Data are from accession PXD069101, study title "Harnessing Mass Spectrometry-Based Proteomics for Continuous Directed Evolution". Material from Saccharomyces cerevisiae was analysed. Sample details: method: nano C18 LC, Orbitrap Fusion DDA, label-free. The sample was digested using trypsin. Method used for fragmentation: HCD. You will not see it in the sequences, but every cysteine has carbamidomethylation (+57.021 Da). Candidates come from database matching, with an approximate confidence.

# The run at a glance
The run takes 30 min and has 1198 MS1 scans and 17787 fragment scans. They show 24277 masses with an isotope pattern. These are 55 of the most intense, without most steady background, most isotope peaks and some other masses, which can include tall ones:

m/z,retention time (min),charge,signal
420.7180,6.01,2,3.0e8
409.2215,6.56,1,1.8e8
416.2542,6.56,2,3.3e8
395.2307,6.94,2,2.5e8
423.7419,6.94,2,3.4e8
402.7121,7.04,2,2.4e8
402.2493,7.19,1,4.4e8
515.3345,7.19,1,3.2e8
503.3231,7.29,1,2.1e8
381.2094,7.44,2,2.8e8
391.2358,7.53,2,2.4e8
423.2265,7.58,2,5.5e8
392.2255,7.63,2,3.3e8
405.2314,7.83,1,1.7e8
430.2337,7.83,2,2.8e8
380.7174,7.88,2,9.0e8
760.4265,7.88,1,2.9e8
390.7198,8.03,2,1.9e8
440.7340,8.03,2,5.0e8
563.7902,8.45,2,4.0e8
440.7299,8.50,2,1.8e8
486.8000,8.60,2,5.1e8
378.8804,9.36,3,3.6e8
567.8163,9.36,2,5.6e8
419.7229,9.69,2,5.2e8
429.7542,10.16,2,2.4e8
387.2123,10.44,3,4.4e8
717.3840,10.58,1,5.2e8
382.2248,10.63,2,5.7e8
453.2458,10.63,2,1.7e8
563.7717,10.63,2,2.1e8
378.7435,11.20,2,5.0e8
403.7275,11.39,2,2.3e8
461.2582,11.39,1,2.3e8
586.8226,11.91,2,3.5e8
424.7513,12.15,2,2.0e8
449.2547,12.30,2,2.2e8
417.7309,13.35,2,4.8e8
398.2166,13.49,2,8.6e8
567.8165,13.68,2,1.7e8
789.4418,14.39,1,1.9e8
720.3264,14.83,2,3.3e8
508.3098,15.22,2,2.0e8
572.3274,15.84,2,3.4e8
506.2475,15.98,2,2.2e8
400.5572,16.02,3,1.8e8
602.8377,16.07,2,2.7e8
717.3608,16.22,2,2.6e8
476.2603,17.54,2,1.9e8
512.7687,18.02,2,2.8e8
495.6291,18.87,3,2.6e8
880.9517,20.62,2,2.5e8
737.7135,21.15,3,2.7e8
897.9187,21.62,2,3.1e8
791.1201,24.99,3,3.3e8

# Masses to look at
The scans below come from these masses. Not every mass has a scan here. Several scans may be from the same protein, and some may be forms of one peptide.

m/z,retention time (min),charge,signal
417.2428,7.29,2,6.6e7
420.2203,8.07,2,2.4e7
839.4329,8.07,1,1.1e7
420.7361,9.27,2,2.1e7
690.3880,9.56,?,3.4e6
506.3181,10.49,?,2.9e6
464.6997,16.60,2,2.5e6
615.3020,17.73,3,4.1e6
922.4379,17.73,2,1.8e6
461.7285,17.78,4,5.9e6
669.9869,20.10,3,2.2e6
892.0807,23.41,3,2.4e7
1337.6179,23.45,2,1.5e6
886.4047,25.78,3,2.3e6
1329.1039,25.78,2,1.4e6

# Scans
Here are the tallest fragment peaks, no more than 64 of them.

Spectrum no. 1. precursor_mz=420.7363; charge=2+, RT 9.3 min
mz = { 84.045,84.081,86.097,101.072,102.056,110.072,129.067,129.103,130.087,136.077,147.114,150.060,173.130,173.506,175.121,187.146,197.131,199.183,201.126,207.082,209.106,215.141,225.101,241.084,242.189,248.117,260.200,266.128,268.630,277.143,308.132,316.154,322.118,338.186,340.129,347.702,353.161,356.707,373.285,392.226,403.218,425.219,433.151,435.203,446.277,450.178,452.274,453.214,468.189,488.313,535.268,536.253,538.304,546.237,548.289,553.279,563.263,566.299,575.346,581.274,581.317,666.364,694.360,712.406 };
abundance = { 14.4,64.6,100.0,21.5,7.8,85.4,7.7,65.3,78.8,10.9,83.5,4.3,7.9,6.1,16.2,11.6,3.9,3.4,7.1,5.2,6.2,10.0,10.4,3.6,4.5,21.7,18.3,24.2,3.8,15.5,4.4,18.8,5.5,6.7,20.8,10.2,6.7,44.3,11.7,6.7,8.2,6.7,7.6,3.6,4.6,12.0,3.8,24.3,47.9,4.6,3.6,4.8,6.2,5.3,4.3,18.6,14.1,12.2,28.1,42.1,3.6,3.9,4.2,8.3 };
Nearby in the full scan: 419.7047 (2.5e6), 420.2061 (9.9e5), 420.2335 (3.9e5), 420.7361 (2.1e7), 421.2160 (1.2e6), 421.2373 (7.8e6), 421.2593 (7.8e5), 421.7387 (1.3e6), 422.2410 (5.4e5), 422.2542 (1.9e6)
Suggested sequence: GAHSDLLK
Estimated confidence: 0.99
Protein: Large ribosomal subunit protein uL4A (RPL4A, P10664) (or a close relative)
Peak labels:
Imm-L/I	86.097
Imm-H	110.072
y1	147.114
y1-NH3	130.087
y1-H2O	129.103
Imm-K-NH3	84.081
b5	468.189
y6++	356.707
b6	581.274
y5	575.346
HSDL internal	453.214
b3	266.128
b3-H2O	248.117
a2	101.072
HSD internal	340.129
SDL internal	316.154
a6	553.279
y2	260.200
b6-H2O	563.263
b5-H2O	450.178
y3	373.285
HS internal	225.101
y6-H2O++	347.702
y6	712.406
b2	129.067
b4	353.161
y7++	392.226
AH internal	209.106
HSD-H2O internal	322.118
y4	488.313
y2-H2O	242.189
b7	694.360
a7	666.364

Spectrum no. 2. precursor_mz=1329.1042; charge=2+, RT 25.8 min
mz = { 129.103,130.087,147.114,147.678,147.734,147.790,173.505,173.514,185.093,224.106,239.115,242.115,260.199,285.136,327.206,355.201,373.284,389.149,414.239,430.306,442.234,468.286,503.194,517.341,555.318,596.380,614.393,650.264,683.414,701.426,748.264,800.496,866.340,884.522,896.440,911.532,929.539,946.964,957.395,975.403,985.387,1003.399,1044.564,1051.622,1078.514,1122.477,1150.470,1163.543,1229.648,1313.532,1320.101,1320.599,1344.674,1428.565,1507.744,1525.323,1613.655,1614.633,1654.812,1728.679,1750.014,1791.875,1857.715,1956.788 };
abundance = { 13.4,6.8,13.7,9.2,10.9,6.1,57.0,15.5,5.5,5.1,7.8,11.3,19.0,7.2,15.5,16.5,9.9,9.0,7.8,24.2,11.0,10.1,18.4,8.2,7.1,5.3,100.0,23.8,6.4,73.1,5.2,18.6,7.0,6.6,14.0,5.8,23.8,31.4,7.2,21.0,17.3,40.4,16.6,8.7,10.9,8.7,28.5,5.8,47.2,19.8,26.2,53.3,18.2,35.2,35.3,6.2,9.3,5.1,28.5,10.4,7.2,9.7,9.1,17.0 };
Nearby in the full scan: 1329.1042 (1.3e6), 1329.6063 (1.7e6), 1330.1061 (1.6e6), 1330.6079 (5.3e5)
Suggested sequence: (-17.03)-QGYGNFDTHFYDGQDEVSPSGLLK
Estimated confidence: 0.99
Protein: Alpha-ketoglutarate-dependent sulfonate dioxygenase (JLP1, Q12358)
Peak labels:
y6	614.393
y7	701.426
precursor-NH3++	1320.599
y12	1229.648
b9	1003.399
y14	1507.744
b12	1428.565
y17++	946.964
y15	1654.812
b10	1150.470
precursor-H2O++	1320.101
y4	430.306
b6	650.264
y9	929.539
a9	975.403
b11	1313.532
y2	260.199
y8	800.496
b5	503.194
y13	1344.674
b9-H2O	985.387
b17	1956.788
y10	1044.564
PSGL internal	355.201
y16++	896.440
y1	147.114
y1-H2O	129.103
PSG internal	242.115
b15	1728.679
PSGLL internal	468.286
y3	373.284
y16	1791.875
b14	1613.655
b16	1857.715
b4	389.149
a10	1122.477
y5	517.341
TH internal	239.115
HF internal	285.136
b8	866.340
y1-NH3	130.087
y7-H2O	683.414
y21++	1163.543
y9-H2O	911.532
SP internal	185.093
y6-H2O	596.380
b7-NH3	748.264
PSG-H2O internal	224.106

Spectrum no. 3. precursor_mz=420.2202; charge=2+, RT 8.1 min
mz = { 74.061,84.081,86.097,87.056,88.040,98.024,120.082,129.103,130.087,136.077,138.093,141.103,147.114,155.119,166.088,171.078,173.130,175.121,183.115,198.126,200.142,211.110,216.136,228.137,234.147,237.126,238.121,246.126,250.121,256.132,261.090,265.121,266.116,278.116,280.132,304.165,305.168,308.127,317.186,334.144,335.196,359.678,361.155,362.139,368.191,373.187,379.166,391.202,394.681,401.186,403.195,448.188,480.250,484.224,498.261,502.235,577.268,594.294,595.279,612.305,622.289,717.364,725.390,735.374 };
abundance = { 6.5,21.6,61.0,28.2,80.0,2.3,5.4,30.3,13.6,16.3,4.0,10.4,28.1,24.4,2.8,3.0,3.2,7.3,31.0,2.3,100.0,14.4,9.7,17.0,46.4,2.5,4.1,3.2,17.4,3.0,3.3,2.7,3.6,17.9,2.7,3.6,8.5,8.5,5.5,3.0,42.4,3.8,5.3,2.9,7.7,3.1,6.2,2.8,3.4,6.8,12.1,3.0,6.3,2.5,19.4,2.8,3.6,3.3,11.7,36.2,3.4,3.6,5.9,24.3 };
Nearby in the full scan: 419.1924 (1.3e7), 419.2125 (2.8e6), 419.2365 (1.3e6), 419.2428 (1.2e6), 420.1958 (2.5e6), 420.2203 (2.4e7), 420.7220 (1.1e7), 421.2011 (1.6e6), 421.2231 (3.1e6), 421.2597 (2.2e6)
Suggested sequence: NLNYTSK
Estimated confidence: 0.99
Protein: Alpha-ketoglutarate-dependent sulfonate dioxygenase (JLP1, Q12358)
Peak labels:
a2	200.142
Imm-L/I	86.097
y2	234.147
y3	335.196
y5	612.305
y1-H2O	129.103
a1	87.056
y1	147.114
Imm-K-NH3	84.081
y4	498.261
NY internal	278.116
NY-CO internal	250.121
b2	228.137
Imm-Y	136.077
b2-NH3	211.110
y1-NH3	130.087
y5-NH3	595.279
y2-H2O	216.136
Imm-T	74.061
y4-H2O	480.250
NYT internal	379.166
y6	725.390
y3-H2O	317.186
NYT-H2O internal	361.155
y5-H2O	594.294
LNY internal	391.202
YT internal	265.121
YT-CO internal	237.126

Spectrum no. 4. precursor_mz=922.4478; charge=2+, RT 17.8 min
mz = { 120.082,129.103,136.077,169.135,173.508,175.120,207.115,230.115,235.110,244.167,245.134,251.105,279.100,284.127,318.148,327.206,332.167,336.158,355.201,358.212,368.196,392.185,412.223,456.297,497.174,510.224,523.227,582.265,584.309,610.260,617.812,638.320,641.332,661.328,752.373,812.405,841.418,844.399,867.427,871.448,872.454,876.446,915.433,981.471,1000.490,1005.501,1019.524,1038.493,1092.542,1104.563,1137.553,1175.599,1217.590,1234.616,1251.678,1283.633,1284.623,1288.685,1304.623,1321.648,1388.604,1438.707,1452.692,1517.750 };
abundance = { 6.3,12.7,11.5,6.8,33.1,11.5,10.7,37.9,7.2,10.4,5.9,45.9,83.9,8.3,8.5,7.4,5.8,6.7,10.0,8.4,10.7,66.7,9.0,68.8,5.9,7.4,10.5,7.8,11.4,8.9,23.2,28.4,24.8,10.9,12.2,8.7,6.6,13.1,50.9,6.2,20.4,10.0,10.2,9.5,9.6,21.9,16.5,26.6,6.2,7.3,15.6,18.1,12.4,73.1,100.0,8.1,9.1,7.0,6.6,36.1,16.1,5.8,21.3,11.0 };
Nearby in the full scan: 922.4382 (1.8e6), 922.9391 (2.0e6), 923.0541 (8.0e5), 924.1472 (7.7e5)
Suggested sequence: YGPLEFHEYHDPALR
Estimated confidence: 0.99
Protein: Alpha-ketoglutarate-dependent sulfonate dioxygenase (JLP1, Q12358)
Peak labels:
y4	456.297
b11	1388.604
y9	1137.553
b7	844.399
Imm-Y	136.077
y1	175.120
y8	1000.490
y10	1284.623
y13++	812.405
b3	318.148
Imm-F	120.082
y7	871.448

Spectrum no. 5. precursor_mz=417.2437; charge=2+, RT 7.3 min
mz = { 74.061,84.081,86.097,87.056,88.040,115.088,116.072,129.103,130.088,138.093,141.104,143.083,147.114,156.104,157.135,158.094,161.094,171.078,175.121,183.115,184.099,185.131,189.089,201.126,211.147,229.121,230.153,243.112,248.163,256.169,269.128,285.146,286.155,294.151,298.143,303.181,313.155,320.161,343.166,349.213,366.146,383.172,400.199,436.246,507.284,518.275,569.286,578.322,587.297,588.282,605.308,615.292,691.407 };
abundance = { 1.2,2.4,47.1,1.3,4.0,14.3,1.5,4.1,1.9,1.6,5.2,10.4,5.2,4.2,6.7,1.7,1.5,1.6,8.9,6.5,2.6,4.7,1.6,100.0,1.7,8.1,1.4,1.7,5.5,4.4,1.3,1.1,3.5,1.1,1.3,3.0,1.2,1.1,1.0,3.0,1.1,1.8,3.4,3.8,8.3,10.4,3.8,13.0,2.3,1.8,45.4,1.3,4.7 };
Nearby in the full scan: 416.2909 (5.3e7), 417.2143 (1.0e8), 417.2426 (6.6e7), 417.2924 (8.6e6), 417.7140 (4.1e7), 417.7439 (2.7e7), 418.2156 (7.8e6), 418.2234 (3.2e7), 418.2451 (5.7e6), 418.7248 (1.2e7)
Suggested sequence: AALAASTTK
Estimated confidence: 0.99
Protein: Homoserine dehydrogenase (HOM6, P31116)
Peak labels:
Imm-L/I	86.097
a2	115.088
y6	578.322
b2	143.083
y5	507.284
y2	248.163
y1	147.114
y7	691.407
b3	256.169
y1-H2O	129.103
y4	436.246
y3	349.213
Imm-K-NH3	84.081
y1-NH3	130.088
y2-H2O	230.153
Imm-T	74.061

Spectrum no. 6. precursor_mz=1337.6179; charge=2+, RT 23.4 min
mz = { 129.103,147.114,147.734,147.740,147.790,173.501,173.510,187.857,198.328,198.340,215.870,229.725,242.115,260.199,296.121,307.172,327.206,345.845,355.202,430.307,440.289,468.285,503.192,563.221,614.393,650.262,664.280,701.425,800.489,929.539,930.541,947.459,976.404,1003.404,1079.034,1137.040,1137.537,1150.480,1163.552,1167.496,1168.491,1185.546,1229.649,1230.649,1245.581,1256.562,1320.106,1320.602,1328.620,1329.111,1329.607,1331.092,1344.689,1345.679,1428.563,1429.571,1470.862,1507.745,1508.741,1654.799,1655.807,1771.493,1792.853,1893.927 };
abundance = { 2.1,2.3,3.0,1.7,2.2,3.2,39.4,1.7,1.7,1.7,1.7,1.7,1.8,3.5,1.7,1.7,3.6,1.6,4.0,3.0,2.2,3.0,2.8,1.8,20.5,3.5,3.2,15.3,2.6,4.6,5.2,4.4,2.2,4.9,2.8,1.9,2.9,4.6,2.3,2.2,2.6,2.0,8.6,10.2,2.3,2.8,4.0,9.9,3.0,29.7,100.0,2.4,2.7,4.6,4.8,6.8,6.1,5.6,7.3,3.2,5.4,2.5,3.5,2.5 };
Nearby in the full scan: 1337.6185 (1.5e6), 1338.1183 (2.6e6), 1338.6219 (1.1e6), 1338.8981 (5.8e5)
Against scan 2, the neutral mass is about 17.03 Da heavier. Recurring here: that scan's y7, y8, y9, y12, y13, y14, y15 and y21++. Shifted by that mass: scan 2's b10 to 1167.496.
Suggested sequence: QGYGNFDTHFYDGQDEVSPSGLLK
Estimated confidence: 0.99
Protein: Alpha-ketoglutarate-dependent sulfonate dioxygenase (JLP1, Q12358)
Peak labels:
precursor-NH3++	1329.111
y6	614.393
y7	701.425
y12 isotope	1230.649
y12	1229.649
y14 isotope	1508.741
b12-NH3 isotope	1429.571
y14	1507.745
y15 isotope	1655.807
y9 isotope	930.541
b9-NH3	1003.404
b12-NH3	1428.563
y9	929.539
b10-NH3	1150.480
PSGL internal	355.202
b6-NH3	650.262
y2	260.199
y15	1654.799
PSGLL internal	468.285
y4	430.307
precursor-H2O++	1328.620
b5-NH3	503.192
y13	1344.689
y8	800.489
b10 isotope	1168.491
y21++	1163.552
y1	147.114
b10	1167.496
y1-H2O	129.103
PSG internal	242.115

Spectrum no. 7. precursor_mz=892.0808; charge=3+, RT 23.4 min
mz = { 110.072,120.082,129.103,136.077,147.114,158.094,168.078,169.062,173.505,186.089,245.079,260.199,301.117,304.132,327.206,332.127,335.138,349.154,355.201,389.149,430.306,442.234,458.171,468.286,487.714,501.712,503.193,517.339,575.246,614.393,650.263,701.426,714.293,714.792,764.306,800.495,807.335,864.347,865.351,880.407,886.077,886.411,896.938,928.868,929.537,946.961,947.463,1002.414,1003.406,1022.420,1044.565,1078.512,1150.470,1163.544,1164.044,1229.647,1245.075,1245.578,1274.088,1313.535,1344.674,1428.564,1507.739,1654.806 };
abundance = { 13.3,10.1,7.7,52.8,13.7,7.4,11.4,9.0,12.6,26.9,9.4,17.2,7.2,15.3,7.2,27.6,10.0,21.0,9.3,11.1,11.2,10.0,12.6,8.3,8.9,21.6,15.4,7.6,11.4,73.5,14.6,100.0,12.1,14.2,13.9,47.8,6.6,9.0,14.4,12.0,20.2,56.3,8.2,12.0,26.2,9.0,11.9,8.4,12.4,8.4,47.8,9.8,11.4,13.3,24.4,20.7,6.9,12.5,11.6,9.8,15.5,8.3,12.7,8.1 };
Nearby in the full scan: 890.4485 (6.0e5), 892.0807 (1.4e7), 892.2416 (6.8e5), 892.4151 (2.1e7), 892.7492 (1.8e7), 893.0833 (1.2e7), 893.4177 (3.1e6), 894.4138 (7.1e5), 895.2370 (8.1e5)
The same neutral mass as scan 6, at another charge and at about the same time. Shared peaks include scan 6's y7, y8, y9, y12, y13, y14, y15 and y21++.
Suggested sequence: QGYGNFDTHFYDGQDEVSPSGLLK
Estimated confidence: 0.99
Protein: Alpha-ketoglutarate-dependent sulfonate dioxygenase (JLP1, Q12358)
Peak labels:
y7	701.426
y6	614.393
precursor-NH3+++	886.411
Imm-Y	136.077
y8	800.495
y10	1044.565
b3-NH3	332.127
b2	186.089
y9	929.537
y21++ isotope	1164.044
b9-H2O++	501.712
b3	349.154
y12	1229.647
precursor-H2O+++	886.077
y2	260.199
y13	1344.674
b5-NH3	503.193
b6-NH3	650.263
b8-H2O	865.351
b12-H2O++ isotope	714.792
b7-H2O	764.306
y1	147.114
Imm-H	110.072
y21++	1163.544
y14	1507.739
y22++ isotope	1245.578
b9-NH3	1003.406
b12-H2O++	714.293
b16-H2O++	928.868
y17++ isotope	947.463
b10-H2O++	575.246
b10-NH3	1150.470
b2-H2O	168.078
y4	430.306
b4-NH3	389.149
Imm-F	120.082
YGN internal	335.138
b11-NH3	1313.535
DE internal	245.079
PSGL internal	355.201
y17++	946.961
b2-NH3	169.062
b15-H2O++	864.347
b18-NH3++	1022.420
b9-H2O	1002.414
b12-NH3	1428.564
PSGLL internal	468.286
y15	1654.806
y1-H2O	129.103
y5	517.339
a2	158.094
DGQ internal	301.117
y22++	1245.075

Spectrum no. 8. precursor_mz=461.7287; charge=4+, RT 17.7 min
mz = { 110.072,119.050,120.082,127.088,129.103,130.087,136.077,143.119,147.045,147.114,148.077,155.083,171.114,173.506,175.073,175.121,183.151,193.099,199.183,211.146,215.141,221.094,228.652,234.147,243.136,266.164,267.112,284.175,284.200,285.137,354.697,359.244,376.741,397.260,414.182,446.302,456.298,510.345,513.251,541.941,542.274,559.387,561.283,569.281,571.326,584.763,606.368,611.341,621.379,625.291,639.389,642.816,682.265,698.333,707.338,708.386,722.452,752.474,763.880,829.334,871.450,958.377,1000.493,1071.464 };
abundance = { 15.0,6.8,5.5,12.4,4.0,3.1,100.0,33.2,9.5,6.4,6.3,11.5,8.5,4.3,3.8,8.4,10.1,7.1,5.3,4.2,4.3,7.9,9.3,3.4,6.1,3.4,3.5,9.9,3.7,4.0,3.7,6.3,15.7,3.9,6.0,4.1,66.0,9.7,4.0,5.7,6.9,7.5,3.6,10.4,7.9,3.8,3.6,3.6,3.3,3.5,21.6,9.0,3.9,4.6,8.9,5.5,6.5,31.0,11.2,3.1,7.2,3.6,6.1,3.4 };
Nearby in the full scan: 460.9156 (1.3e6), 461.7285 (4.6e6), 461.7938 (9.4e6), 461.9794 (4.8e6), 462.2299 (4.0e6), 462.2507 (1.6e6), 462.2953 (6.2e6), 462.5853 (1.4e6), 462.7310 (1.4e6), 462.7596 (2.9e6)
Same neutral mass as scan 4, in a different charge state and at about the same time. Recurring here: scan 4's y1, y4, y7 and y8.
Suggested sequence: YGPLEFHEYHDPALR
Estimated confidence: 0.99
Protein: Alpha-ketoglutarate-dependent sulfonate dioxygenase (JLP1, Q12358)
Peak labels:
Imm-Y	136.077
y4	456.298
Imm-H	110.072
GP-CO internal	127.088
GP internal	155.083
y12++	763.880
y9++	569.281
PL-CO internal	183.151
y4++	228.652
y10++	642.816
y1	175.121
y5	571.326
b2	221.094
y7	871.450
a2	193.099
y13+++ isotope	542.274
y3	359.244
LE internal	243.136
y8	1000.493
EFH internal	414.182
y13+++	541.941
Imm-F	120.082
y6	708.386
y11-H2O++	698.333
LE-CO internal	215.141
PL internal	211.146
FH internal	285.137
y6++	354.697
HE internal	267.112

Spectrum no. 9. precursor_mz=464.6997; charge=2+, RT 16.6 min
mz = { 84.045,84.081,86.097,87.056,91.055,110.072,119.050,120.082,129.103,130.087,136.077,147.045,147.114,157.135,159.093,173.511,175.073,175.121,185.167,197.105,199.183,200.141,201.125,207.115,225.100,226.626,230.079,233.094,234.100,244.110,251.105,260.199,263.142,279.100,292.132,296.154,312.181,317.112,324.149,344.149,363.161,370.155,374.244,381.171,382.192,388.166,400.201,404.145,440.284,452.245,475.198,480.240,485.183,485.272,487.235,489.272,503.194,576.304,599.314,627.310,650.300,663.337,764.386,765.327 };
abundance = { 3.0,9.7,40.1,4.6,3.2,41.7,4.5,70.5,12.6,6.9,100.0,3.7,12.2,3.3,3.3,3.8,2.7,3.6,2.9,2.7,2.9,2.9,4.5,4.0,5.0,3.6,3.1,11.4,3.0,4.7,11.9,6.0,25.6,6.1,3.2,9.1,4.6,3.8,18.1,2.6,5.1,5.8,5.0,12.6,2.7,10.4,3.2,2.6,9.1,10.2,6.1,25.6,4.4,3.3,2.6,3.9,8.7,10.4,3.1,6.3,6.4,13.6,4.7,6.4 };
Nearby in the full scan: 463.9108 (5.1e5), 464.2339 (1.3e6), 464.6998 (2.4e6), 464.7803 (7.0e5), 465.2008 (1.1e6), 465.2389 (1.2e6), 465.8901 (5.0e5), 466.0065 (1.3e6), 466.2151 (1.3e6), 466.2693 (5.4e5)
Suggested sequence: YDYSHPF
Estimated confidence: 0.85
Protein: Homoserine dehydrogenase (HOM6, P31116)
Peak labels:
Imm-Y	136.077
Imm-F	120.082
Imm-H	110.072
y2	263.142
a2	251.105
YSH internal	388.166
DYSH internal	503.194
y5	650.300
y6	765.327
b2	279.100
YSH-H2O internal	370.155
SH internal	225.100
y3	400.201
SH-CO internal	197.105
y3-H2O	382.192
y4	487.235

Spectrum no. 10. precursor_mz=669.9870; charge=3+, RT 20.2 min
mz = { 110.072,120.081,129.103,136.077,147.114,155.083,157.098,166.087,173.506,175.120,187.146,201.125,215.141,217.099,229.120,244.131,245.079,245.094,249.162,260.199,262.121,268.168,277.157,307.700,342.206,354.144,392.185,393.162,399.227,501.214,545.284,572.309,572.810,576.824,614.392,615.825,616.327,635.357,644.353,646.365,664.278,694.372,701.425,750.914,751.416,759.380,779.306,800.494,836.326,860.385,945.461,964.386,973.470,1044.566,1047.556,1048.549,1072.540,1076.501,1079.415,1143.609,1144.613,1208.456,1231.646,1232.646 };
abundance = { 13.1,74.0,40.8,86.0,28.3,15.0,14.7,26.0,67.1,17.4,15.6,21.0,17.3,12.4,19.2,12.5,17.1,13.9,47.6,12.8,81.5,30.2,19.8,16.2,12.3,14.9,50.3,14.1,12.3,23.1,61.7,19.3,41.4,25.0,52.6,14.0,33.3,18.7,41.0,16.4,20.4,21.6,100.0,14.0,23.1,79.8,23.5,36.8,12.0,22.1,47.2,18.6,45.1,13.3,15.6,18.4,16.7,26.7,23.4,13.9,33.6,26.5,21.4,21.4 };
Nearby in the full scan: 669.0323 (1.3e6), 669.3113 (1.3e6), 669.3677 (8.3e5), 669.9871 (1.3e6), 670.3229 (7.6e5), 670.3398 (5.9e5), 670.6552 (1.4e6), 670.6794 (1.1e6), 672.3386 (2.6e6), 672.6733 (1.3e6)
Compared with scan 7, the neutral mass is about 666.28 Da lighter. The peaks in common include scan 7's y1, y2, y6, y7, y8 and y10.
Suggested sequence: DTHFYDGQDEVSPSGLLK
Estimated confidence: 0.99
Protein: Alpha-ketoglutarate-dependent sulfonate dioxygenase (JLP1, Q12358)
Peak labels:
y7	701.425
Imm-Y	136.077
Imm-F	120.081
y6	614.392
y1-H2O	129.103
y8	800.494
y1	147.114
b10	1208.456
b6	779.306
b9	1079.415
b4	501.214
b5	664.278
b8	964.386
y6++	307.700
y3++	187.146
b3	354.144
y10	1044.566
Imm-H	110.072
y2	260.199
b7	836.326

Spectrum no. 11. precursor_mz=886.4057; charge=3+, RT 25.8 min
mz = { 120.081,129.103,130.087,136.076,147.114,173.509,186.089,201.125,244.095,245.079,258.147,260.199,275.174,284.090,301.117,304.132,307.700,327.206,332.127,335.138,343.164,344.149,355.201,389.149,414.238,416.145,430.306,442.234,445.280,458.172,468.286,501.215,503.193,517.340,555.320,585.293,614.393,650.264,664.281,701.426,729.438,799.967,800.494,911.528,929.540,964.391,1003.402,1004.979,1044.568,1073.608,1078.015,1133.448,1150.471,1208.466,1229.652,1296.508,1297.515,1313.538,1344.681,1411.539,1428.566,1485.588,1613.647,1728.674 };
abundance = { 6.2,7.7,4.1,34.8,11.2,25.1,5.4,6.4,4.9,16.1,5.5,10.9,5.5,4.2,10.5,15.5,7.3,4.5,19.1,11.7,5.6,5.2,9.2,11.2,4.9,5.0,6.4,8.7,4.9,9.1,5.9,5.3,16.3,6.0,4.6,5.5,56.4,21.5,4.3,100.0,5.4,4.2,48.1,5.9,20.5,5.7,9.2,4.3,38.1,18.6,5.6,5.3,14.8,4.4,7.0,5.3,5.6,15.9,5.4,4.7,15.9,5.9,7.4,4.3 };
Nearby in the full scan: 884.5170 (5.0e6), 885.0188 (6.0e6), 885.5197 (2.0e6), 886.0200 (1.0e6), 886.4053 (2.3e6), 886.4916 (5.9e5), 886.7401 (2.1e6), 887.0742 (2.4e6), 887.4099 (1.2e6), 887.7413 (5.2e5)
The same neutral mass as scan 2, at another charge and at about the same time. The peaks in common include scan 2's y5, y6, y7, y8, y9, y10, y12 and y13.
Suggested sequence: (-17.03)-QGYGNFDTHFYDGQDEVSPSGLLK
Estimated confidence: 0.99
Protein: Alpha-ketoglutarate-dependent sulfonate dioxygenase (JLP1, Q12358)
Peak labels:
y7	701.426
y6	614.393
y8	800.494
y10	1044.568
Imm-Y	136.076
b6	650.264
y9	929.540
b3	332.127
b5	503.193
DE internal	245.079
b12	1428.566
b11	1313.538
a3	304.132
b10	1150.471
YGN internal	335.138
y1	147.114
b4	389.149
y2	260.199
DGQ internal	301.117
b9	1003.402
PSGL internal	355.201
y1-H2O	129.103
b14	1613.647
y6++	307.700
y12	1229.652
y4	430.306
Imm-F	120.081
y5	517.340
b13	1485.588
PSGLL internal	468.286
y9-H2O	911.528
b11-NH3 isotope	1297.515
y19++	1078.015
SGL internal	258.147
y13	1344.681
GQ internal	186.089
b10-NH3	1133.448
b11-NH3	1296.508
FDTH internal	501.215
DEV internal	344.149
DGQD internal	416.145
QD internal	244.095
b12-NH3	1411.539
b15	1728.674
y1-NH3	130.087

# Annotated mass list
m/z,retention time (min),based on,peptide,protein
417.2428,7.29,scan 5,AALAASTTK,HOM6
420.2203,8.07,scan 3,NLNYTSK,JLP1
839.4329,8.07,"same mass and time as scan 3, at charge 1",NLNYTSK,JLP1
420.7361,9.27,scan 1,GAHSDLLK,RPL4A (or a close relative)
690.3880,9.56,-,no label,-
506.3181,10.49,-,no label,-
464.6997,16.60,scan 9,YDYSHPF,HOM6
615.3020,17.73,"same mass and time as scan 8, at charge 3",YGPLEFHEYHDPALR,JLP1
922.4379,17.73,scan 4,YGPLEFHEYHDPALR,JLP1
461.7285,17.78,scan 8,YGPLEFHEYHDPALR,JLP1
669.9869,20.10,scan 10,DTHFYDGQDEVSPSGLLK,JLP1
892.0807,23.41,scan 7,QGYGNFDTHFYDGQDEVSPSGLLK,JLP1
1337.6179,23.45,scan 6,QGYGNFDTHFYDGQDEVSPSGLLK,JLP1
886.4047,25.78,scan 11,(-17.03)-QGYGNFDTHFYDGQDEVSPSGLLK,JLP1
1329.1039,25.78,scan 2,(-17.03)-QGYGNFDTHFYDGQDEVSPSGLLK,JLP1

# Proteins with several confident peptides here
- Scans 2, 3, 4, 6, 7, 8, 10 and 11: 4 peptides of Alpha-ketoglutarate-dependent sulfonate dioxygenase (JLP1, Q12358). These scans cover residues 28-58 and 82-96 of its 412 residues.
- Scans 5 and 9: 2 peptides of Homoserine dehydrogenase (HOM6, P31116). These scans cover residues 61-69 and 305-311 of its 359 residues.